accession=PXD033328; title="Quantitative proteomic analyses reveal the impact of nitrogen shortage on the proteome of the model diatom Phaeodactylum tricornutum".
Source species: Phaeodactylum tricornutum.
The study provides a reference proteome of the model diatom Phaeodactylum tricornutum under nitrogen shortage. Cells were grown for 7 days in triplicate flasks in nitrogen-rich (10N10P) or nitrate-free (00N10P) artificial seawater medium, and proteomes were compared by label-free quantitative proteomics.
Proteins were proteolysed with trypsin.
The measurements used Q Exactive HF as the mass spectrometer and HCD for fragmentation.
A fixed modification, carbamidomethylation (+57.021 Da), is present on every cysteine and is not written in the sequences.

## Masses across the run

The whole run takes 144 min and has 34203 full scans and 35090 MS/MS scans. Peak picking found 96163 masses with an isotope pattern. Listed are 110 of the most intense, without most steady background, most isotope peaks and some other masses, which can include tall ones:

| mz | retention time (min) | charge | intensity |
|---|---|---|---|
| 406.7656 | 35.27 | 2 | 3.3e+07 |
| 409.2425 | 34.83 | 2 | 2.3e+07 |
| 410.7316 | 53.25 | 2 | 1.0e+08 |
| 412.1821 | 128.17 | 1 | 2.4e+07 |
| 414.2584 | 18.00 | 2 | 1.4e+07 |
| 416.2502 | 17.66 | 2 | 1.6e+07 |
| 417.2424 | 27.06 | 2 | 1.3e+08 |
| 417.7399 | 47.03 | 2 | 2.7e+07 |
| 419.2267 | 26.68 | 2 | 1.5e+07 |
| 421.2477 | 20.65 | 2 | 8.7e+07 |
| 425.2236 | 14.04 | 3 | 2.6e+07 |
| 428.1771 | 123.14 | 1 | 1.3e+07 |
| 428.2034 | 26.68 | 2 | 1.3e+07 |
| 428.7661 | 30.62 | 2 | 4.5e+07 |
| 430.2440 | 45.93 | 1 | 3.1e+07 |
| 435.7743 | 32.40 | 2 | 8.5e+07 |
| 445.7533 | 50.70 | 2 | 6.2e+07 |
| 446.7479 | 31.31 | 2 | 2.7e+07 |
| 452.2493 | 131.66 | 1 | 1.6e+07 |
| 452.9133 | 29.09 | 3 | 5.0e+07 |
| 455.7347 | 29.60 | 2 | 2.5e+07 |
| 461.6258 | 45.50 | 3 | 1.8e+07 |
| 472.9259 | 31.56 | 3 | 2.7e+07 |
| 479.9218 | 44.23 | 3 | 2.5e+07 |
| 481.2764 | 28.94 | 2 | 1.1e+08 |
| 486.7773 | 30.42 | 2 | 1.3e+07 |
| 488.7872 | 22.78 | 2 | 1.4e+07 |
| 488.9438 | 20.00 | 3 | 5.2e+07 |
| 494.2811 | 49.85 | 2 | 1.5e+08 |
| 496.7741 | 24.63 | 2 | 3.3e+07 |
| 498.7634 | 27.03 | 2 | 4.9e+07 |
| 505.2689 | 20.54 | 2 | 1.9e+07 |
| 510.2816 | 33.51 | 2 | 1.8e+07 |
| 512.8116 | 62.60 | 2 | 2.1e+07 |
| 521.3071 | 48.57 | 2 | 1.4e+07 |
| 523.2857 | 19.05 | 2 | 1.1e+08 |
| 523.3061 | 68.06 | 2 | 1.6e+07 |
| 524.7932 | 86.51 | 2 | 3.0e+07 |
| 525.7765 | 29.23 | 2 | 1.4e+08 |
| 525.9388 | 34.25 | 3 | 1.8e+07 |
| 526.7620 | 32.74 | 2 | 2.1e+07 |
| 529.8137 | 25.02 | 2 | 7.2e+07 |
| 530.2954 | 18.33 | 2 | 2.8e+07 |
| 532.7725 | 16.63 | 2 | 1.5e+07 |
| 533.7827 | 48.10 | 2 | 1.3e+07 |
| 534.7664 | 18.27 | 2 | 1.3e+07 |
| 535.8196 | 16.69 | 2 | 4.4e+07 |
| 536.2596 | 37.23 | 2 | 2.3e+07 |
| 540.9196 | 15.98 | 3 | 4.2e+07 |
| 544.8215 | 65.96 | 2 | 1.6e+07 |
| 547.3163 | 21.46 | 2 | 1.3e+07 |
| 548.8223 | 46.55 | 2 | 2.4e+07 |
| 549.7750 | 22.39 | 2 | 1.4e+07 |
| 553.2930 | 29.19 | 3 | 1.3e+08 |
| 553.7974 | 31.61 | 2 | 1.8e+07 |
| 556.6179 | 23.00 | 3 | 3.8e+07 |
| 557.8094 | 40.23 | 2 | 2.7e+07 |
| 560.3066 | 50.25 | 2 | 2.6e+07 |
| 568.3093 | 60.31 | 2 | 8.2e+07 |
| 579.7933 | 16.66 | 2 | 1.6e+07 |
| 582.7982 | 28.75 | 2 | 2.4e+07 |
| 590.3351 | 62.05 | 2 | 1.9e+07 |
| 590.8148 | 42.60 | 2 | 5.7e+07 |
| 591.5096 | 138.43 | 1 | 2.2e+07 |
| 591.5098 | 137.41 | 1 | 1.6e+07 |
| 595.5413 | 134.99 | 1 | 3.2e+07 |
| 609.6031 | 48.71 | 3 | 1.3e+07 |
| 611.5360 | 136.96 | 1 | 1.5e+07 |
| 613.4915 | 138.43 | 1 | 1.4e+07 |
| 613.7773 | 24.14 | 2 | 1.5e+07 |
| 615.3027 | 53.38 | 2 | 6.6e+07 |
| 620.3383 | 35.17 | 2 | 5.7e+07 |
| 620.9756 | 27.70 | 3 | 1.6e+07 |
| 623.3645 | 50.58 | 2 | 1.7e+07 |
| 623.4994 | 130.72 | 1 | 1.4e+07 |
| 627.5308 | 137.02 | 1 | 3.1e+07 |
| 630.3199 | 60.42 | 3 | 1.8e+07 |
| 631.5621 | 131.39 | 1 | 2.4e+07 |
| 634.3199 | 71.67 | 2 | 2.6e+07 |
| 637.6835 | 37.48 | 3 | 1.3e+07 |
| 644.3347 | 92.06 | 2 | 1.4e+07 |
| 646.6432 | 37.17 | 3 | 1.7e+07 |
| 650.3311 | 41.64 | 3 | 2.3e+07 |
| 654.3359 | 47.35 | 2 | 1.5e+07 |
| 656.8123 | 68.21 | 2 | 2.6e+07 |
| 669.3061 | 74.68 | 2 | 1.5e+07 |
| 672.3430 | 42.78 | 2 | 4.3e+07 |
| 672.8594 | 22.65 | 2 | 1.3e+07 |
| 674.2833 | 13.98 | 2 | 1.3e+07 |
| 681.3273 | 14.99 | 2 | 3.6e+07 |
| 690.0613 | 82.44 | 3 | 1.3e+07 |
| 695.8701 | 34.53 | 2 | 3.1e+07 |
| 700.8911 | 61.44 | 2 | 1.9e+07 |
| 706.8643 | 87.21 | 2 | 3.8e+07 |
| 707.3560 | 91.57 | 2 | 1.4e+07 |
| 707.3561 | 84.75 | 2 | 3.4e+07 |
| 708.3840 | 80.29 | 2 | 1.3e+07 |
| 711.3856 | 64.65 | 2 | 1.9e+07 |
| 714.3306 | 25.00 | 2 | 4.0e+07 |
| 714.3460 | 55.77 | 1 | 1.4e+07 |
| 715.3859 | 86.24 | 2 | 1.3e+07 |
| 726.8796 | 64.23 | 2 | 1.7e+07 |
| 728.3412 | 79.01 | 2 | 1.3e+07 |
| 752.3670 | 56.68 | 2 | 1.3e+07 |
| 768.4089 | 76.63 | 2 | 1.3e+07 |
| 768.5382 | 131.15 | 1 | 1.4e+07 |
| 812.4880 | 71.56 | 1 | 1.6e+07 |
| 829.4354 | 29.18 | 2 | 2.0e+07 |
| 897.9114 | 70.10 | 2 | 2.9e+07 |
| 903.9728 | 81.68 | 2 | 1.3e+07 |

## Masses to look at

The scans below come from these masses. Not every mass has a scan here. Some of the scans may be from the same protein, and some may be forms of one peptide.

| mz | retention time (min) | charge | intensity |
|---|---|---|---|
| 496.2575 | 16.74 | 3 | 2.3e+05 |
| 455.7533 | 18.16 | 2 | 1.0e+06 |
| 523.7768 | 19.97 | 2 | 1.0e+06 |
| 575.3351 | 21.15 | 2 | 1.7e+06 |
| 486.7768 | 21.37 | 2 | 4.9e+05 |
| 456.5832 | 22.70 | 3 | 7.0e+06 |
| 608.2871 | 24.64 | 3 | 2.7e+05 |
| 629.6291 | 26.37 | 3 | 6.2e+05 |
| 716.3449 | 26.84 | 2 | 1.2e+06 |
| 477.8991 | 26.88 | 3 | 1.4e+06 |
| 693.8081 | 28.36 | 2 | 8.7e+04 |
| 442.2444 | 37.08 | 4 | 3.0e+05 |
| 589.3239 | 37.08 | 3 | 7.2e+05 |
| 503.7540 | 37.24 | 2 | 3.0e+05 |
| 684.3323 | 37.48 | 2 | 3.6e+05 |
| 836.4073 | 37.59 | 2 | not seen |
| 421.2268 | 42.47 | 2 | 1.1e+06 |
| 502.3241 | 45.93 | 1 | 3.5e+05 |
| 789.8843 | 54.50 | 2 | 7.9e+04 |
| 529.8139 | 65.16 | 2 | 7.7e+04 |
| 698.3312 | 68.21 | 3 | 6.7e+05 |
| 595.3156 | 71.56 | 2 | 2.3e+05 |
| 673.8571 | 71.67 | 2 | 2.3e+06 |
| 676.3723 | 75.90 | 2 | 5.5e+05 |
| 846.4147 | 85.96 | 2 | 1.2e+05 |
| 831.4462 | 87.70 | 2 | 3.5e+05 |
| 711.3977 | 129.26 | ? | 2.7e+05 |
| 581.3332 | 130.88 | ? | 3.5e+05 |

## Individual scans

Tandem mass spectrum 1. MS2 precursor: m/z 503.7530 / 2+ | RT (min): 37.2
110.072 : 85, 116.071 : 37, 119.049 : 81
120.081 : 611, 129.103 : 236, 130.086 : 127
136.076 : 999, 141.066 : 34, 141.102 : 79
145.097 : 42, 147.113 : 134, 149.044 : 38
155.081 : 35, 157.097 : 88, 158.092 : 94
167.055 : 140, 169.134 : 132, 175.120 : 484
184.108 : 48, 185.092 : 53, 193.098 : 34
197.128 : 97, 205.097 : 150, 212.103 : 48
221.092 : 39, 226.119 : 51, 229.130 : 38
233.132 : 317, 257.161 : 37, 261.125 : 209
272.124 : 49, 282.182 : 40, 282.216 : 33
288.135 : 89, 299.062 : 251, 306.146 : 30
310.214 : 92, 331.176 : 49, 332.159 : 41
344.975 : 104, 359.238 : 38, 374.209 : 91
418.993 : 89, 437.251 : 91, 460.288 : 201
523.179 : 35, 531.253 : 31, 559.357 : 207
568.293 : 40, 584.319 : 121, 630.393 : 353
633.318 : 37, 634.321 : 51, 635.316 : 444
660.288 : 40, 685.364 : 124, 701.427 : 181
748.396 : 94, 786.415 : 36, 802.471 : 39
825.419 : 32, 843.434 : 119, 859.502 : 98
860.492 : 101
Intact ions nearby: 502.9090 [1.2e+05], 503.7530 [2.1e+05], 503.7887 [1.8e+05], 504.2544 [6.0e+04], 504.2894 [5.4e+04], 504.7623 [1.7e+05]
Matched peaks: 175.120 [y1+ +R], 437.251 [y3+ +YV], 584.319 [y4+ +F], 685.364 [y5+ +T], 786.415 [y6+ +T], 843.434 [y7+ +G], 221.092 [b2+ +YG], 158.092 [y1-NH3+], 257.161 [y2-NH3+], 825.419 [y7-H2O+], 193.098 [a2+], 120.081 [F immonium], 136.076 [Y immonium]
Potential peptides: {"YGTTFYVR": 0.99}
Looks chimeric with: FGTAAVTLAR (2+, m/z 503.79): 205.097 [b2+], 306.146 [b3+], 359.238 [y3+], 460.288 [y4+], 559.357 [y5+], 630.393 [y6+], 701.427 [y7+], 859.502 [y9+]

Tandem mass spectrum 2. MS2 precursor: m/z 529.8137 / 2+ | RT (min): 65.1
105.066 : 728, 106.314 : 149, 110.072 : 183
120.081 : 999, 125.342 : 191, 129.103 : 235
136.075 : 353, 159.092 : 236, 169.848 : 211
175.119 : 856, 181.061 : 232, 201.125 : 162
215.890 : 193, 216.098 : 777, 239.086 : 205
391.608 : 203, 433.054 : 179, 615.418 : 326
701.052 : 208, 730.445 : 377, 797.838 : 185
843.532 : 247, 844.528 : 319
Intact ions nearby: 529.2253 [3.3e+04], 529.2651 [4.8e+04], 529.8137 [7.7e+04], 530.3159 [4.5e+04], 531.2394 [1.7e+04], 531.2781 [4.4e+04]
Matched peaks: 175.119 [y1+ +R], 615.418 [y5+], 730.445 [y6+ +D], 843.532 [y7+ +L], 216.098 [b2+ +SQ]
Potential peptides: {"SQLDLILTR": 0.99}

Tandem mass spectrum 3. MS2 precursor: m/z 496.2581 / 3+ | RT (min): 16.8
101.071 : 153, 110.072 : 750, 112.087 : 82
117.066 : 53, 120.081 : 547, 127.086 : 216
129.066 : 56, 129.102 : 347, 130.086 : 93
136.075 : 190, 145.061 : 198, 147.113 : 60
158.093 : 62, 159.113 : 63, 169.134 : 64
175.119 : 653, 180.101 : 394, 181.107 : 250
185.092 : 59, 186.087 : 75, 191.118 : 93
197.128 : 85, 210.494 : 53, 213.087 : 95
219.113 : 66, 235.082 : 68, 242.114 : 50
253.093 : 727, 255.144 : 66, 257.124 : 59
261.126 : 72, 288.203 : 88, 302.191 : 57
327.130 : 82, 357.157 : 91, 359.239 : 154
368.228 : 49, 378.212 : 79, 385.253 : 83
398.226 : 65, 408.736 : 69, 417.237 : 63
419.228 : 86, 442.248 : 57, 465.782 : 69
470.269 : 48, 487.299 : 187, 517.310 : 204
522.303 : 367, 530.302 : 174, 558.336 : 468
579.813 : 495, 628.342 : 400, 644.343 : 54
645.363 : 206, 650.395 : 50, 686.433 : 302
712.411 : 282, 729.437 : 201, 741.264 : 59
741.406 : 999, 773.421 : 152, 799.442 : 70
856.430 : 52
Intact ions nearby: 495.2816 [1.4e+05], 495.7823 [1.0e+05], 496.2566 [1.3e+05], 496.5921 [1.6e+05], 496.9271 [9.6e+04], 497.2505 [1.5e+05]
Matched peaks: 175.119 [y1+ +R], 288.203 [y2+ +I], 385.253 [y3+ +P], 729.437 [y6+ +STR], 408.736 [y7++ +S], 522.303 [y9++ +NL], 579.813 [y10++ +D], 628.342 [y11++ +P], 419.228 [y11+++], 145.061 [b2+ +SG], 158.093 [y1-NH3+], 368.228 [y3-NH3+], 712.411 [y6-NH3+], 799.442 [y7-NH3+], 117.066 [a2+], 242.114 [internal GSP], 327.130 [internal PDN], 112.087 [R-NH3 immonium]
Potential peptides: {"SGSPDNLSSTRPIR": 0.99}

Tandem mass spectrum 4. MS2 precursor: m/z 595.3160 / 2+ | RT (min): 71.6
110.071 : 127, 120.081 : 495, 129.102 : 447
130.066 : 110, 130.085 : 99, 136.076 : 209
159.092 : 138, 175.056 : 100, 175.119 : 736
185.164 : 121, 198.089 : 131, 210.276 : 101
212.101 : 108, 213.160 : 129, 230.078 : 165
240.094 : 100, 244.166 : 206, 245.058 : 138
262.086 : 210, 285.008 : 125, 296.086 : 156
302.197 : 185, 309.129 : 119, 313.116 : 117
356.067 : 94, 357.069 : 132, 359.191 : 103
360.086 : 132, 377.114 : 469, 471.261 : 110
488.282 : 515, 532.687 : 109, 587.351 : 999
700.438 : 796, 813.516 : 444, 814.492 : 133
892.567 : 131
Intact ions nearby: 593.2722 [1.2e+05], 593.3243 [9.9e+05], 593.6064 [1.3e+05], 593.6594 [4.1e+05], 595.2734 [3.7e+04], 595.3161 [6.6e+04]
Matched peaks: 175.119 [y1+ +R], 488.282 [y4+ +ALE], 587.351 [y5+ +V], 700.438 [y6+ +L], 813.516 [y7+ +L], 262.086 [b2+ +M(ox)N], 377.114 [b3+ +D], 471.261 [y4-NH3+], 198.089 [b2-CH4SO+], 245.058 [b2-NH3+], 313.116 [b3-CH4SO+], 360.086 [b3-NH3+], 185.164 [internal LV-CO], 213.160 [internal LV], 230.078 [internal ND]
Potential peptides: {"M(ox)NDLLVALER": 0.99}

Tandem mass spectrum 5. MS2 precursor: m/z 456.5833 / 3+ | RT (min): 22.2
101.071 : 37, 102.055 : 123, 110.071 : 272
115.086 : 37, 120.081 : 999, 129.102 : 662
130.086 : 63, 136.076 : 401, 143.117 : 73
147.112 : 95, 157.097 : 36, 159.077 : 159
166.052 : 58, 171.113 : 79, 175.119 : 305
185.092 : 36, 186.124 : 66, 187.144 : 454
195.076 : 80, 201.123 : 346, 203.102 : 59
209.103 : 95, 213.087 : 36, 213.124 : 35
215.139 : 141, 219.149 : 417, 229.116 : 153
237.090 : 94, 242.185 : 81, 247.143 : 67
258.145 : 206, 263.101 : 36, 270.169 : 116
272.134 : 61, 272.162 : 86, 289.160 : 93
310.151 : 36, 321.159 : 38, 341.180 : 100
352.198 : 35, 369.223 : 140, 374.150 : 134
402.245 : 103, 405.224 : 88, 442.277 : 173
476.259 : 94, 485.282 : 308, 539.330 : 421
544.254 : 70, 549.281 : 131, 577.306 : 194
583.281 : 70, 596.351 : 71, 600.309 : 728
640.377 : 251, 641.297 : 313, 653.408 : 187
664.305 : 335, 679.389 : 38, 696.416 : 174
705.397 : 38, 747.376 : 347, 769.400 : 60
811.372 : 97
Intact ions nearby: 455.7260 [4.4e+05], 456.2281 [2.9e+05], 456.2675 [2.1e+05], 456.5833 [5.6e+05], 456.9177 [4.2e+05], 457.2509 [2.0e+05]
Matched peaks: 166.052 [y1+ +M(ox)], 237.090 [y2+ +A], 374.150 [y3+ +H], 544.254 [y5+ +GI], 641.297 [y6+ +P], 321.159 [y6++], 769.400 [y7+ +K], 229.116 [b2+ +VE], 310.151 [y3-CH4SO+], 577.306 [y6-CH4SO+], 705.397 [y7-CH4SO+], 201.123 [a2+], 102.055 [E immonium], 110.071 [H immonium]
Potential peptides: {"VETGVIKPGIHAM(ox)": 0.80}

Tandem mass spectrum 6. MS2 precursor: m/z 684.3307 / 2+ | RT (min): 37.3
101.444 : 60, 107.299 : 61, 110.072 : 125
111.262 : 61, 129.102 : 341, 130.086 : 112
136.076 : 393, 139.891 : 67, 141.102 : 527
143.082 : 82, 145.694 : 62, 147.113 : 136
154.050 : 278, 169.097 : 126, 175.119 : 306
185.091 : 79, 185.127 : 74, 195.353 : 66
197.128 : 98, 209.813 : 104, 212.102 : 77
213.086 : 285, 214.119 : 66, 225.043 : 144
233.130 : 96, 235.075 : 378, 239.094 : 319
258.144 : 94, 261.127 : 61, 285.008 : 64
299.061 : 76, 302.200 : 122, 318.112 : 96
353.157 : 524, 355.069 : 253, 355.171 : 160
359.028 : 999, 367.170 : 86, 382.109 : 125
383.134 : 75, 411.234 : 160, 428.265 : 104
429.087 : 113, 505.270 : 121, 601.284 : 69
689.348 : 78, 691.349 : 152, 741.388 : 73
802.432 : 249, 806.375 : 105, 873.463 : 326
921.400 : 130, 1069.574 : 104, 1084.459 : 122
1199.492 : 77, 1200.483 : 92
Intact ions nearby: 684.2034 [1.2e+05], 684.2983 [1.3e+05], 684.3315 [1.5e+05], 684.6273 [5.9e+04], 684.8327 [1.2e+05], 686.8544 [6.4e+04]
Matched peaks: 147.113 [y1+ +K], 689.348 [y6+], 802.432 [y7+ +L], 873.463 [y8+ +A], 235.075 [b2+ +SM(ox)], 382.109 [b3+ +M(ox)], 129.102 [y1-H2O+], 130.086 [y1-NH3+], 258.144 [y2-H2O+], 601.284 [y5-NH3+], 318.112 [b3-CH4SO+]
Potential peptides: {"SM(ox)M(ox)LALAQDVEK": 0.99}
Looks chimeric with: APDYDDWTTQR (2+, m/z 684.30): 169.097 [b2+], 175.119 [y1+], 505.270 [y4+], 691.349 [y5+], 806.375 [y6+], 921.400 [y7+], 1199.492 [y9+]

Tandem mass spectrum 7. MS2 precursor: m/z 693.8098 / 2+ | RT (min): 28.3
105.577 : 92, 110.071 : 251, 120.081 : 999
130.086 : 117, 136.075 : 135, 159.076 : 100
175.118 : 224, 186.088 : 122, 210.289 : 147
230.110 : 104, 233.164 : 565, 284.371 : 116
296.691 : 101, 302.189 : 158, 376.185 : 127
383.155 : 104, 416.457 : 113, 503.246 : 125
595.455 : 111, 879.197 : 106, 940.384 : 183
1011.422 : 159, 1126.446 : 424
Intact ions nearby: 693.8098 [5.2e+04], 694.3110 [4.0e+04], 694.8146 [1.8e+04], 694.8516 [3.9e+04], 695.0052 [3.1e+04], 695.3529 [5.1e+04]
Matched peaks: 175.118 [y1+ +R], 940.384 [y7+], 1011.422 [y8+ +A], 1126.446 [y9+ +D], 376.185 [b3+ +FID], 233.164 [a2+], 120.081 [F immonium], 136.075 [Y immonium]
Potential peptides: {"FIDACYANQER": 0.90}

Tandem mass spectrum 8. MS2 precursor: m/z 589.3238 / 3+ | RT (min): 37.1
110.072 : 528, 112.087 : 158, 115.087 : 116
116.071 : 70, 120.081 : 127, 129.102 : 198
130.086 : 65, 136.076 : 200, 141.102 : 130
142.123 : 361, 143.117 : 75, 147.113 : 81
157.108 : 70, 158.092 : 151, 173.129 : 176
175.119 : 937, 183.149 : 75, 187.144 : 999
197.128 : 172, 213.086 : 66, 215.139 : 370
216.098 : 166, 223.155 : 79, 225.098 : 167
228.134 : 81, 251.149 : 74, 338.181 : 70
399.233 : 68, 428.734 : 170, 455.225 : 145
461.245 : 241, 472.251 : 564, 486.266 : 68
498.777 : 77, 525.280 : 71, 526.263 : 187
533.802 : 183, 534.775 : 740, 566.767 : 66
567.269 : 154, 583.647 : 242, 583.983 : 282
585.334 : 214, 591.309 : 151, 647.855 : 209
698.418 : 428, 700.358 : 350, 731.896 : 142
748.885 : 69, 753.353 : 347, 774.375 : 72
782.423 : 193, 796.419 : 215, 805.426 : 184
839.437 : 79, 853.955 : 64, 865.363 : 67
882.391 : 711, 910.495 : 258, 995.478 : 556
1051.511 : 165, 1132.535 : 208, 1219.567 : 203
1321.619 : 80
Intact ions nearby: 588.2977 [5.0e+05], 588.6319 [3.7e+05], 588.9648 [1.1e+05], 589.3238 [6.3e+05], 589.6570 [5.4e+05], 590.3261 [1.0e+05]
Matched peaks: 175.119 [y1+ +R], 472.251 [y4+ +PAE], 698.418 [y6+ +LL], 910.495 [y8+ +PD], 533.802 [y9++ +R], 748.885 [y13++], 805.426 [y14++ +L], 399.233 [b3+ +RLE], 486.266 [b4+ +S], 585.334 [b5+ +V], 700.358 [b6+ +D], 428.734 [b7++ +R], 534.775 [b9++ +PD], 591.309 [b10++ +L], 647.855 [b11++ +L], 731.896 [b13++ +PA], 796.419 [b14++ +E], 157.108 [y1-H2O+], 158.092 [y1-NH3+], 455.225 [y4-NH3+], 839.437 [b7-NH3+], 1051.511 [b9-NH3+], 526.263 [b9-NH3++], 583.647 [parent-NH3+++], 213.086 [internal PD], 112.087 [R-NH3 immonium], 583.983 [parent-NH3+++ isotope]
Potential peptides: {"RLESVDRPDLLPAER": 0.99}

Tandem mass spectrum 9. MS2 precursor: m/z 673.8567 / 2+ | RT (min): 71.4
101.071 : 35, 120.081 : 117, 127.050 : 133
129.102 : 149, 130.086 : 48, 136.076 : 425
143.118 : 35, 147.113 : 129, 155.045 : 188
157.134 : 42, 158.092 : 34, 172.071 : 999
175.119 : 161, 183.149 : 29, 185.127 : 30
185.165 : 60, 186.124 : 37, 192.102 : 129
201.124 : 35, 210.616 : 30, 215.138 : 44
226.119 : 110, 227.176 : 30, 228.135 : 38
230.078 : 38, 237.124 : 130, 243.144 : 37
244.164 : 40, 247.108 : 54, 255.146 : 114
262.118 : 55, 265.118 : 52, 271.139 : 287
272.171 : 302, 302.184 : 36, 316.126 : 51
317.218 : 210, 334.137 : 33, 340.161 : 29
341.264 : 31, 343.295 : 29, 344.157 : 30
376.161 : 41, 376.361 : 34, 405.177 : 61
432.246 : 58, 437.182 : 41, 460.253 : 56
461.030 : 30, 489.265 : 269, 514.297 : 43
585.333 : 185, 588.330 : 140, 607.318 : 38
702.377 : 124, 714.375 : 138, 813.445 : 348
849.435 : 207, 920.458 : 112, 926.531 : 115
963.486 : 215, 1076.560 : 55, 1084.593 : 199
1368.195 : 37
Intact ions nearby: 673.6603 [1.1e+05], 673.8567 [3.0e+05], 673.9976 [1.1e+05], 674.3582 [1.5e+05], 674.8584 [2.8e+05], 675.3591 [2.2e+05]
Matched peaks: 147.113 [y1+ +K], 317.218 [y3+ +GL], 432.246 [y4+ +D], 489.265 [y5+ +G], 588.330 [y6+ +V], 702.377 [y7+ +N], 849.435 [y8+ +F], 963.486 [y9+ +N], 1076.560 [y10+ +L], 172.071 [b2+ +GN], 271.139 [b3+ +V], 129.102 [y1-H2O+], 130.086 [y1-NH3+], 155.045 [b2-NH3+], 243.144 [a3+], 228.135 [internal LN], 230.078 [internal GDG], 262.118 [internal NF], 376.161 [internal NFN], 120.081 [F immonium]
Potential peptides: {"GNVLNFNVGDGLK": 0.99}

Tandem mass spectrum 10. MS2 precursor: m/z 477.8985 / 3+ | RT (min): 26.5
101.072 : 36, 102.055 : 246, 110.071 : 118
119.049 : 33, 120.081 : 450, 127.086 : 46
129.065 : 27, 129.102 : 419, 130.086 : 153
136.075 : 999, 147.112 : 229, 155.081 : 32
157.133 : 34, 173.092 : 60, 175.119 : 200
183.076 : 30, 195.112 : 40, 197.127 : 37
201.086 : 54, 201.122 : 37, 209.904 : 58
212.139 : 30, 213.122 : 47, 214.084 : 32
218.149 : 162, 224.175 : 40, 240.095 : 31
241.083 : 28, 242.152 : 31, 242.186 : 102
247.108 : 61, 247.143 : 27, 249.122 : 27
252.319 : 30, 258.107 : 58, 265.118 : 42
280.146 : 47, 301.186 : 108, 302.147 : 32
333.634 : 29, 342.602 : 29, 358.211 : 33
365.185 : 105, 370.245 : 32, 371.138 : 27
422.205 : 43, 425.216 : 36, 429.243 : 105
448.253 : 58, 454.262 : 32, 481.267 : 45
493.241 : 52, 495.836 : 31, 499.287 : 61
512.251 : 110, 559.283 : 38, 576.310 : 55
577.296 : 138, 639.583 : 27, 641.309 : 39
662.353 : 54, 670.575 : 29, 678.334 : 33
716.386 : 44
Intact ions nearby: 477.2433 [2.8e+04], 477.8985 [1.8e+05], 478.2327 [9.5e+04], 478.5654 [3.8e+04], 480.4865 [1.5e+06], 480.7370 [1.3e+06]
Matched peaks: 147.112 [y1+ +K], 218.149 [y2+ +A], 365.185 [y3+ +M(ox)], 512.251 [y4+ +F], 242.186 [b2+ +KL], 370.245 [b3+ +Q], 499.287 [b4+ +E], 662.353 [b5+ +Y], 129.102 [y1-H2O+], 130.086 [y1-NH3+], 201.122 [y2-NH3+], 301.186 [y3-CH4SO+], 448.253 [y4-CH4SO+], 577.296 [y5-CH4SO+], 224.175 [b2-H2O+], 242.152 [internal LQ], 258.107 [internal QE], 101.072 [Q immonium], 102.055 [E immonium], 120.081 [F immonium], 136.075 [Y immonium]
Potential peptides: {"KLQEYEEFM(ox)AK": 0.99}

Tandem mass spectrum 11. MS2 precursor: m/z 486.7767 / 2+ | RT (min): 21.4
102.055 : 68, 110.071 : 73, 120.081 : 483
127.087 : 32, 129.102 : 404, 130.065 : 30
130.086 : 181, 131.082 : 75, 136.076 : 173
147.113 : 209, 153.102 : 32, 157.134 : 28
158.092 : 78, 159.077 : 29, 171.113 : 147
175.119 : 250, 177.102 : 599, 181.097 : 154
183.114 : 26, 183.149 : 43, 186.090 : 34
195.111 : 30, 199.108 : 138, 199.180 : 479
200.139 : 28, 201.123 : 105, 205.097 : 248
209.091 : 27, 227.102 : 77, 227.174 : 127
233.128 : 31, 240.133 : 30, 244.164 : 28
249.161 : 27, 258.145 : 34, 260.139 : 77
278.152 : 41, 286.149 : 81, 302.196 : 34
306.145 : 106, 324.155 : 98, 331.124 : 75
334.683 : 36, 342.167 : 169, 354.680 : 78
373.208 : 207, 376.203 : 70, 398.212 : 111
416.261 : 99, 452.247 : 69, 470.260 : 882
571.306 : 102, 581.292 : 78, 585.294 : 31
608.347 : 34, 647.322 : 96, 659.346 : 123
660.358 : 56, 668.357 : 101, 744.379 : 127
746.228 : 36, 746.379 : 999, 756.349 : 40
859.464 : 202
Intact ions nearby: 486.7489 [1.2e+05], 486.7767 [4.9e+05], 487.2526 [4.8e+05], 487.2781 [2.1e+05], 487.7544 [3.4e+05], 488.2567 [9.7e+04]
Matched peaks: 175.119 [y1+ +R], 416.261 [y3+ +LQ], 659.346 [y6+ +GGE], 746.379 [y7+ +S], 859.464 [y8+ +L], 227.174 [b2+ +IL], 158.092 [y1-NH3+], 286.149 [y2-NH3+], 585.294 [y5-NH3+], 199.180 [a2+], 240.133 [internal LSG-H2O], 258.145 [internal LSG], 331.124 [internal SGGE], 102.055 [E immonium]
Potential peptides: {"ILSGGELQR": 0.99}

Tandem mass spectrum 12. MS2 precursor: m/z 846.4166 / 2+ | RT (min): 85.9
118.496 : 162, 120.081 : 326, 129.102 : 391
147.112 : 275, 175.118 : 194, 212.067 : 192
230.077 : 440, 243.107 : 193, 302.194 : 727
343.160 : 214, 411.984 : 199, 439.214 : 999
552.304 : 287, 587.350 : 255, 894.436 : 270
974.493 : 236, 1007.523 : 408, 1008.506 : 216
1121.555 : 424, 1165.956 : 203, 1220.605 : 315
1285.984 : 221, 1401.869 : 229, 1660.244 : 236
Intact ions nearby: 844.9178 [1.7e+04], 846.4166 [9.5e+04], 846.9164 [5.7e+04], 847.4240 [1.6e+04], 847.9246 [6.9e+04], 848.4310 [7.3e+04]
Matched peaks: 147.112 [y1+ +K], 439.214 [y3+ +YE], 552.304 [y4+ +L], 894.436 [y7+ +DNL], 1007.523 [y8+ +L], 230.077 [b2+ +DN], 129.102 [y1-H2O+], 212.067 [b2-H2O+], 343.160 [internal LDN]
Potential peptides: {"DNQNNVLDNLLYEK": 0.90}

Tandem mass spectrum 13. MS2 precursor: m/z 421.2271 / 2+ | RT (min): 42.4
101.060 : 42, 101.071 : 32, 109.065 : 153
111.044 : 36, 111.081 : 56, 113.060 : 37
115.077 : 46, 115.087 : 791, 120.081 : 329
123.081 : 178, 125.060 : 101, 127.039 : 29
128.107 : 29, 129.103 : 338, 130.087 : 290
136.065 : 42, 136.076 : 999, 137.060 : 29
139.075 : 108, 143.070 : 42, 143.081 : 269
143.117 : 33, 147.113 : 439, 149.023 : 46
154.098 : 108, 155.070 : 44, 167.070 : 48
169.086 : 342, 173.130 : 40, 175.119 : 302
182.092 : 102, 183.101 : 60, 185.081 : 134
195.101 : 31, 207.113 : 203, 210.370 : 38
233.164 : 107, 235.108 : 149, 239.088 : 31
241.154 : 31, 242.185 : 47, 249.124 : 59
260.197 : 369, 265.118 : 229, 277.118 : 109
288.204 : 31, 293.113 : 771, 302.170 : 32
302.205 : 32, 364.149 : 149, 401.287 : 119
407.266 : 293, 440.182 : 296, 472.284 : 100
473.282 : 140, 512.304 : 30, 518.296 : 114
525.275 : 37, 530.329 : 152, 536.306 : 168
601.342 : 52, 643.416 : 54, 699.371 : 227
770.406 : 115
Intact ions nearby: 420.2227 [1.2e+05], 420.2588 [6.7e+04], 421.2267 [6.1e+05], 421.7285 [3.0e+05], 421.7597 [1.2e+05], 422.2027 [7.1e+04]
Matched peaks: 147.113 [y1+ +K], 260.197 [y2+ +L], 407.266 [y3+ +F], 536.306 [y4+ +E], 699.371 [y5+ +Y], 770.406 [y6+ +A], 143.081 [b2+ +AA], 129.103 [y1-H2O+], 130.087 [y1-NH3+], 242.185 [y2-H2O+], 518.296 [y4-H2O+], 115.087 [a2+], 207.113 [internal AY-CO], 235.108 [internal AY], 249.124 [internal EF-CO], 265.118 [internal YE-CO], 277.118 [internal EF], 293.113 [internal YE], 364.149 [internal AYE], 440.182 [internal YEF], 120.081 [F immonium], 136.076 [Y immonium]
Potential peptides: {"AAYEFLK": 0.99}

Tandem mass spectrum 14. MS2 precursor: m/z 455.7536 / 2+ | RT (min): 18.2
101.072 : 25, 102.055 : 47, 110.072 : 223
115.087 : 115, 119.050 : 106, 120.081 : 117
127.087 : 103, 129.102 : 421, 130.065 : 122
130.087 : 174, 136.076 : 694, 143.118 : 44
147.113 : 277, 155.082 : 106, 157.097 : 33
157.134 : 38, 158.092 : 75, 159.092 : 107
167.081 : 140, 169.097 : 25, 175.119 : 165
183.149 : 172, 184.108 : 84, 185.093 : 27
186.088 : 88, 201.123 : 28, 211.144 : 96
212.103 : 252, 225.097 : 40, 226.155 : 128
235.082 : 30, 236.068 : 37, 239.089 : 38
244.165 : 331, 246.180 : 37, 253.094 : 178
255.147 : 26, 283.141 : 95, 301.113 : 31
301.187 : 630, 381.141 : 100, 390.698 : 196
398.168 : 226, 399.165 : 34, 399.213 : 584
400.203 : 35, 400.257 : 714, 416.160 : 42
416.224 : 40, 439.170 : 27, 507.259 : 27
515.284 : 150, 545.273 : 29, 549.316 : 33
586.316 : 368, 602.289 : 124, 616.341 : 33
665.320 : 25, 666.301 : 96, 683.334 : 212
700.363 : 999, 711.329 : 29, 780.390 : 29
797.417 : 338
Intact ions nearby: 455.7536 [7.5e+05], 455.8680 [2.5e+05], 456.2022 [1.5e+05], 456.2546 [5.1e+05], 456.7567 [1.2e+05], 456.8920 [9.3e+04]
Matched peaks: 147.113 [y1+ +K], 244.165 [y2+ +P], 301.187 [y3+ +G], 400.257 [y4+ +V], 515.284 [y5+ +D], 586.316 [y6+ +A], 700.363 [y7+ +N], 797.417 [y8+ +P], 399.213 [y8++], 211.144 [b2+ +LP], 129.102 [y1-H2O+], 130.087 [y1-NH3+], 226.155 [y2-H2O+], 683.334 [y7-NH3+], 780.390 [y8-NH3+], 390.698 [y8-NH3++], 183.149 [a2+], 127.087 [internal GP-CO], 155.082 [internal GP], 157.097 [internal VG], 158.092 [internal NA-CO], 184.108 [internal PN-CO], 186.088 [internal NA], 212.103 [internal PN], 283.141 [internal PNA], 301.113 [internal NAD], 398.168 [internal PNAD]
Potential peptides: {"LPNADVGPK": 0.99}

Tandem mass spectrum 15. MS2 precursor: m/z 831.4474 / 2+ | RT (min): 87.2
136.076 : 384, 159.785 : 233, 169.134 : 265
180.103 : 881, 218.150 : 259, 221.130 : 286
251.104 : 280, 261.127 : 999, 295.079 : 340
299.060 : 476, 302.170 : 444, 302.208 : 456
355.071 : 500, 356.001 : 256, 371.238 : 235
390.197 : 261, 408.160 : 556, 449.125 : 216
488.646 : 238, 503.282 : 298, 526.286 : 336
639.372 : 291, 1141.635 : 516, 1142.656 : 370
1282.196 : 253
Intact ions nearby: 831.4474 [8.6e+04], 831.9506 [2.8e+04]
Matched peaks: 390.197 [y3+ +QDK], 503.282 [y4+ +L], 1141.635 [y10+], 261.127 [b2+ +LM(ox)], 408.160 [b3+ +M(ox)], 526.286 [internal PTDLV], 639.372 [internal PTDLVL]
Potential peptides: {"LM(ox)M(ox)LPTDLVLLQDK": 0.90}

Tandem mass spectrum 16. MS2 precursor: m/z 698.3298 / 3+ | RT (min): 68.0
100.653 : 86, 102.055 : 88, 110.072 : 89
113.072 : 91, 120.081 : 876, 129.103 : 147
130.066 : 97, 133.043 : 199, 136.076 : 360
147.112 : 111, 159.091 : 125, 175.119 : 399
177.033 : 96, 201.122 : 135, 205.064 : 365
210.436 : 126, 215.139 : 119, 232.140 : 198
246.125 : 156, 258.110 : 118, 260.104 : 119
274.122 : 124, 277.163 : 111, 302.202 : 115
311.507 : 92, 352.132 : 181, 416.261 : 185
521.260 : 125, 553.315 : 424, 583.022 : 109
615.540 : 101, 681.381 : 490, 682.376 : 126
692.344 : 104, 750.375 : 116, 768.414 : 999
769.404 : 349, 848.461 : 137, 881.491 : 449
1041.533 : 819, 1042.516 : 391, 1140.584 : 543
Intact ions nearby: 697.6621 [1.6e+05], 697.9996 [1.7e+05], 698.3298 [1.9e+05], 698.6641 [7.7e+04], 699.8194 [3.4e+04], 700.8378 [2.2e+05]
Matched peaks: 175.119 [y1+ +R], 232.140 [y2+ +G], 416.261 [y4+ +AL], 553.315 [y5+ +H], 277.163 [y5++], 681.381 [y7+ +GA], 768.414 [y8+ +S], 881.491 [y9+ +L], 1041.533 [y10+ +C], 521.260 [y10++], 1140.584 [y11+ +V], 205.064 [b2+ +M(ox)G], 352.132 [b3+ +F], 201.122 [internal LS], 246.125 [internal CL-CO], 258.110 [internal QE], 260.104 [internal VC], 274.122 [internal CL], 102.055 [E immonium], 110.072 [H immonium], 120.081 [F immonium], 133.043 [C(cam) immonium]
Potential peptides: {"M(ox)GFNDQEIVCLSGAHALGR via the M+2 peak": 0.95}

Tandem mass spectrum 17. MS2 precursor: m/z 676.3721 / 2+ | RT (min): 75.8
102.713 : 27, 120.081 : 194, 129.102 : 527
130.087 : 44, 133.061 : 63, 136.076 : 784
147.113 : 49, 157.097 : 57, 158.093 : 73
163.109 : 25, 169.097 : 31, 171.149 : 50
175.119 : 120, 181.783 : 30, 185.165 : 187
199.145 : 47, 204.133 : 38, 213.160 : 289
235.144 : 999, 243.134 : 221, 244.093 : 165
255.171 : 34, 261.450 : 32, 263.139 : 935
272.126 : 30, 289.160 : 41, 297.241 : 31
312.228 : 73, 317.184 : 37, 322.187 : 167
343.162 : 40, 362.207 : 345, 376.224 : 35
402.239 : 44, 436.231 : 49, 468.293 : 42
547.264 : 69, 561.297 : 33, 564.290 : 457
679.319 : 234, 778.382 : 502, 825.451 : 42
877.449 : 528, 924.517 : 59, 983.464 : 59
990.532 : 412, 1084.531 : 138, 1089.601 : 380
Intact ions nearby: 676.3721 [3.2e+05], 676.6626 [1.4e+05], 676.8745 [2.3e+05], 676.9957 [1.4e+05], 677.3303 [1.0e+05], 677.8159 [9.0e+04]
Matched peaks: 175.119 [y1+ +R], 289.160 [y3+ +GG], 436.231 [y4+ +F], 564.290 [y5+ +Q], 679.319 [y6+ +D], 778.382 [y7+ +V], 877.449 [y8+ +V], 990.532 [y9+ +L], 1089.601 [y10+ +V], 263.139 [b2+ +YV], 362.207 [b3+ +V], 158.093 [y1-NH3+], 547.264 [y5-NH3+], 235.144 [a2+], 171.149 [internal VV-CO], 185.165 [internal VL-CO], 199.145 [internal VV], 213.160 [internal VL], 244.093 [internal DQ], 312.228 [internal VVL], 343.162 [internal VDQ], 120.081 [F immonium], 136.076 [Y immonium]
Potential peptides: {"YVVLVVDQFGGR": 0.99}

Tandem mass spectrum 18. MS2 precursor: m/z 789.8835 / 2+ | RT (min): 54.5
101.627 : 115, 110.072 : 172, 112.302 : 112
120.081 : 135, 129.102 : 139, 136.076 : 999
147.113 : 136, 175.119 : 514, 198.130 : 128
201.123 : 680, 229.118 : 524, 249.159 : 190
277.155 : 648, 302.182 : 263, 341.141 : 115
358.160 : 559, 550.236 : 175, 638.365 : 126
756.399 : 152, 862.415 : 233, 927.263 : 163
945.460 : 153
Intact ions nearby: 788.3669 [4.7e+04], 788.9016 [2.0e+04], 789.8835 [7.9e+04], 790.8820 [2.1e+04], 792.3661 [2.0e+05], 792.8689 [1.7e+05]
Matched peaks: 175.119 [y1+ +R], 550.236 [y4+ +NCT], 862.415 [y7+ +AQI], 229.118 [b2+ +DI], 358.160 [b3+ +E], 945.460 [y8-CH4SO+], 201.123 [a2+]
Potential peptides: {"DIELVM(ox)AQINCTR": 0.90}

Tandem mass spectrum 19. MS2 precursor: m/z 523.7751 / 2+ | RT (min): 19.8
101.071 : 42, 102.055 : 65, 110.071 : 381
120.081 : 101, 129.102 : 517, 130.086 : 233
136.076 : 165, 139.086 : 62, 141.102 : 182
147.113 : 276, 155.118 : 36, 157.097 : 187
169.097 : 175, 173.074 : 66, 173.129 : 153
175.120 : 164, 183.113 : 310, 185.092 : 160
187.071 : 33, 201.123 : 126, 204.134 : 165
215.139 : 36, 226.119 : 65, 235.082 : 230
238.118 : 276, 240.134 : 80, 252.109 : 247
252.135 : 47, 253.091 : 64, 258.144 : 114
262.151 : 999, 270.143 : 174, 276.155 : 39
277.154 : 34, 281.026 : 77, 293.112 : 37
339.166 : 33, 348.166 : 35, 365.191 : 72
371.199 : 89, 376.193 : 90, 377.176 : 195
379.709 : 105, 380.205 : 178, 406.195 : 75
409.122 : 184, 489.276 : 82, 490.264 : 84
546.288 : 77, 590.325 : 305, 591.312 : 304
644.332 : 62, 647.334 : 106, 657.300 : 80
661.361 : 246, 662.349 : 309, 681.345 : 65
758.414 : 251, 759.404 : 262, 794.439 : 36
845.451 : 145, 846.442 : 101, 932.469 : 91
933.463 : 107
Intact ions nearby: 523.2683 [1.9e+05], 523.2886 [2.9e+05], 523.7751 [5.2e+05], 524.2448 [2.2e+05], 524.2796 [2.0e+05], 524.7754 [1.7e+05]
Matched peaks: 175.120 [y1+ +R], 262.151 [y2+ +S], 662.349 [y6+], 759.404 [y7+ +P], 380.205 [y7++], 846.442 [y8+ +S], 933.463 [y9+ +S], 201.123 [b2+ +IS], 644.332 [y6-H2O+], 371.199 [y7-H2O++], 183.113 [b2-H2O+], 270.143 [b3-H2O+], 173.129 [a2+], 102.055 [E immonium]
Potential peptides: {"ISSPELSASR": 0.99}

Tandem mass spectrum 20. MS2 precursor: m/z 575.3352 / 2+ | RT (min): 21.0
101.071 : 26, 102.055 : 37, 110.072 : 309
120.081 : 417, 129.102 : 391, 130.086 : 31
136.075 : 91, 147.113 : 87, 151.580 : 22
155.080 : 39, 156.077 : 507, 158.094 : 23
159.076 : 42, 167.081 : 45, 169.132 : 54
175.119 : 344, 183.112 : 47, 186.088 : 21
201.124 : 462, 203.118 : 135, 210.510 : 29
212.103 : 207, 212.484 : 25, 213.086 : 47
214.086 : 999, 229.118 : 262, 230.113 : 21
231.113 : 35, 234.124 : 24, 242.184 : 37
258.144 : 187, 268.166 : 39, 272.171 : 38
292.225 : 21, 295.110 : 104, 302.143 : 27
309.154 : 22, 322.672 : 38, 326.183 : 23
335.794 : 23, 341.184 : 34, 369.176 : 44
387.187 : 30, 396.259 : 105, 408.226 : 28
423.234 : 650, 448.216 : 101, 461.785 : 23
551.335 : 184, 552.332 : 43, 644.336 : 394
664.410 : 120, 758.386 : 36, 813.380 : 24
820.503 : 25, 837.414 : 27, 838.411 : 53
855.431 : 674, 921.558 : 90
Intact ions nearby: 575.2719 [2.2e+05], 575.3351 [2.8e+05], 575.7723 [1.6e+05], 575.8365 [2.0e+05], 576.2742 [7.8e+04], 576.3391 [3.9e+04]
Matched peaks: 156.077 [y1+ +H], 326.183 [y3+ +GI], 423.234 [y4+ +P], 551.335 [y5+ +K], 664.410 [y6+ +I], 820.503 [y8+ +GV], 921.558 [y9+ +T], 229.118 [b2+ +VE], 387.187 [b4+ +TG], 369.176 [b4-H2O+], 201.124 [a2+], 258.144 [internal TGV], 268.166 [internal PGI], 396.259 [internal IKPG], 102.055 [E immonium], 110.072 [H immonium]
Potential peptides: {"VETGVIKPGIH": 0.99}

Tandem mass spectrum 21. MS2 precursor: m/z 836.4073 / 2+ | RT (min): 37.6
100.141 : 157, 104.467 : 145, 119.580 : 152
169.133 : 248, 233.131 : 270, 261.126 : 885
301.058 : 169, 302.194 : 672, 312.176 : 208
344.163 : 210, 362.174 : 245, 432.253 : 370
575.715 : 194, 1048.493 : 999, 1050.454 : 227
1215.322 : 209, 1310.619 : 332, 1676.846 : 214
Matched peaks: 432.253 [y4+], 1048.493 [y12+], 1310.619 [y14+ +YV], 261.126 [b2+ +M(ox)L], 362.174 [b3+ +T], 344.163 [b3-H2O+], 233.131 [a2+]
Potential peptides: {"M(ox)LTYVSSGAAAGDGLSR": 0.90}

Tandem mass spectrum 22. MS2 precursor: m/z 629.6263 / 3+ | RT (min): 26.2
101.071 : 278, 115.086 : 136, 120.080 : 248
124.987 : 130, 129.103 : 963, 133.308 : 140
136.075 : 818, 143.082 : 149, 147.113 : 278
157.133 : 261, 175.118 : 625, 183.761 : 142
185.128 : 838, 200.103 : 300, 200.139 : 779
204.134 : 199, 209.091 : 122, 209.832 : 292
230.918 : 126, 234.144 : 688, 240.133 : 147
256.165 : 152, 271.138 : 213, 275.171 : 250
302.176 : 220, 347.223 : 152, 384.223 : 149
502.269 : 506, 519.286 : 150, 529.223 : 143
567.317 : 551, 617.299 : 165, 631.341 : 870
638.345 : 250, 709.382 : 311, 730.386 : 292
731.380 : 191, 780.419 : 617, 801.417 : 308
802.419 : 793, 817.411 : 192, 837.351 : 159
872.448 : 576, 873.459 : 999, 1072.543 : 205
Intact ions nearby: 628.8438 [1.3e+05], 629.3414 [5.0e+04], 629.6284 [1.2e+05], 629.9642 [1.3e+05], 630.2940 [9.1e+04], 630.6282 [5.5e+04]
Matched peaks: 147.113 [y1+ +K], 234.144 [y2+ +S], 347.223 [y3+ +I], 567.317 [y5+ +GY], 638.345 [y6+ +A], 709.382 [y7+ +A], 780.419 [y8+ +A], 519.286 [y11++ +SAV], 129.103 [y1-H2O+], 240.133 [b2-H2O+], 200.103 [internal AAG], 271.138 [internal AAAG], 136.075 [Y immonium]
Potential peptides: {"EKGGTCCGSAVAAAGYISK": 0.90}
Looks chimeric with: IAAQAALDQAGAR (2+, m/z 628.34): 175.118 [y1+], 185.128 [b2+], 256.165 [b3+], 384.223 [b4+], 502.269 [y5+], 617.299 [y6+], 801.417 [y8+]

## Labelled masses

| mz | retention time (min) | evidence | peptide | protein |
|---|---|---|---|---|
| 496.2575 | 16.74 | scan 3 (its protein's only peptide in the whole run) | SGSPDNLSSTRPIR | Uncharacterized protein (A0A8J9S0F3) (rests on one peptide) |
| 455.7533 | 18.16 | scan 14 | LPNADVGPK | Plant heme peroxidase family profile domain-containing protein (B5Y3E9) |
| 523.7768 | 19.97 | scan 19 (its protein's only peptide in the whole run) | ISSPELSASR | SOUL heme-binding protein (B7G284) (rests on one peptide) |
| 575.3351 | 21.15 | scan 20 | VETGVIKPGIH | Elongation factor 1-alpha (B7G3C4) |
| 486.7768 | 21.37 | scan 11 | ILSGGELQR | Phosphatase (B7GAG2) |
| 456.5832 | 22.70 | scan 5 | VETGVIKPGIHAM(ox) (uncertain) | Elongation factor 1-alpha (B7G3C4), if the peptide is right |
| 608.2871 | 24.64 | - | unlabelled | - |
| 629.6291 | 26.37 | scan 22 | EKGGTCCGSAVAAAGYISK | Limiting CO2-inducible protein B/C beta carbonyic anhydrase domain-containing protein (A0A173LZ50) |
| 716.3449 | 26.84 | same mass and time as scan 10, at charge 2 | KLQEYEEFM(ox)AK | Limiting CO2-inducible protein B/C beta carbonyic anhydrase domain-containing protein (A0A173LZ50) |
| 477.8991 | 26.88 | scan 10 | KLQEYEEFM(ox)AK | Limiting CO2-inducible protein B/C beta carbonyic anhydrase domain-containing protein (A0A173LZ50) |
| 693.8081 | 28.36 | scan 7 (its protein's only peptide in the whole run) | FIDACYANQER | DSBA-like thioredoxin domain-containing protein (A0A8J9S989) (rests on one peptide) |
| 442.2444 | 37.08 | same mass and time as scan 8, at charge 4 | RLESVDRPDLLPAER | TPM domain-containing protein (A0A8J9T7L0) |
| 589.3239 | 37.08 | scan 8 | RLESVDRPDLLPAER | TPM domain-containing protein (A0A8J9T7L0) |
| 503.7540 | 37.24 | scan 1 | YGTTFYVR | TPM domain-containing protein (A0A8J9T7L0) |
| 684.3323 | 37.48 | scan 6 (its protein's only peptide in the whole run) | SM(ox)M(ox)LALAQDVEK | Uncharacterized protein (A0A8J9T1R2) (rests on one peptide) |
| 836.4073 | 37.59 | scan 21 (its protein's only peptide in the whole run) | M(ox)LTYVSSGAAAGDGLSR | FYVE-type domain-containing protein (A0A8J9T6C5) (rests on one peptide) |
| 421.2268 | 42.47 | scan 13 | AAYEFLK | Dienelactone hydrolase domain-containing protein (A0A8J9TEI9) |
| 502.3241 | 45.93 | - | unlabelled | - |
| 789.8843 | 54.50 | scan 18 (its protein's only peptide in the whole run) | DIELVM(ox)AQINCTR | NAC-A/B domain-containing protein (A0A8J9TLS6) (rests on one peptide) |
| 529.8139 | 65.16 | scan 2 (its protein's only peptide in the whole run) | SQLDLILTR | Uncharacterized protein (B7G095) (rests on one peptide) |
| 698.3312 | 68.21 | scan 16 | M(ox)GFNDQEIVCLSGAHALGR via the M+2 peak | Plant heme peroxidase family profile domain-containing protein (B5Y3E9) |
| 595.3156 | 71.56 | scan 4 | M(ox)NDLLVALER | TPM domain-containing protein (A0A8J9T7L0) |
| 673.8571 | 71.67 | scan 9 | GNVLNFNVGDGLK | TPM domain-containing protein (A0A8J9T7L0) |
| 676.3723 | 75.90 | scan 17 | YVVLVVDQFGGR | TPM domain-containing protein (A0A8J9T7L0) |
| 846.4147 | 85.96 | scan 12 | DNQNNVLDNLLYEK | Limiting CO2-inducible protein B/C beta carbonyic anhydrase domain-containing protein (A0A173LZ50) |
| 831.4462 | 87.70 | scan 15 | LM(ox)M(ox)LPTDLVLLQDK | Plant heme peroxidase family profile domain-containing protein (B5Y3E9) |
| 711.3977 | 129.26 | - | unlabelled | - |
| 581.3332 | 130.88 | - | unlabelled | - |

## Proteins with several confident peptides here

- Scans 1, 4, 8, 9 and 17: 5 peptides of TPM domain-containing protein (PTTT1_LOCUS27558, A0A8J9T7L0). These scans cover residues 82-96, 115-124, 161-185 and 200-207 of its 249 residues.
- Scans 10, 12 and 22: 3 peptides of Limiting CO2-inducible protein B/C beta carbonyic anhydrase domain-containing protein (pt43233, A0A173LZ50). These scans cover residues 128-138, 381-399 and 500-513 of its 517 residues.
- Scans 14, 15 and 16: 3 peptides of Plant heme peroxidase family profile domain-containing protein (PHATR_13244, B5Y3E9). These scans cover residues 105-113, 130-148 and 199-212 of its 253 residues.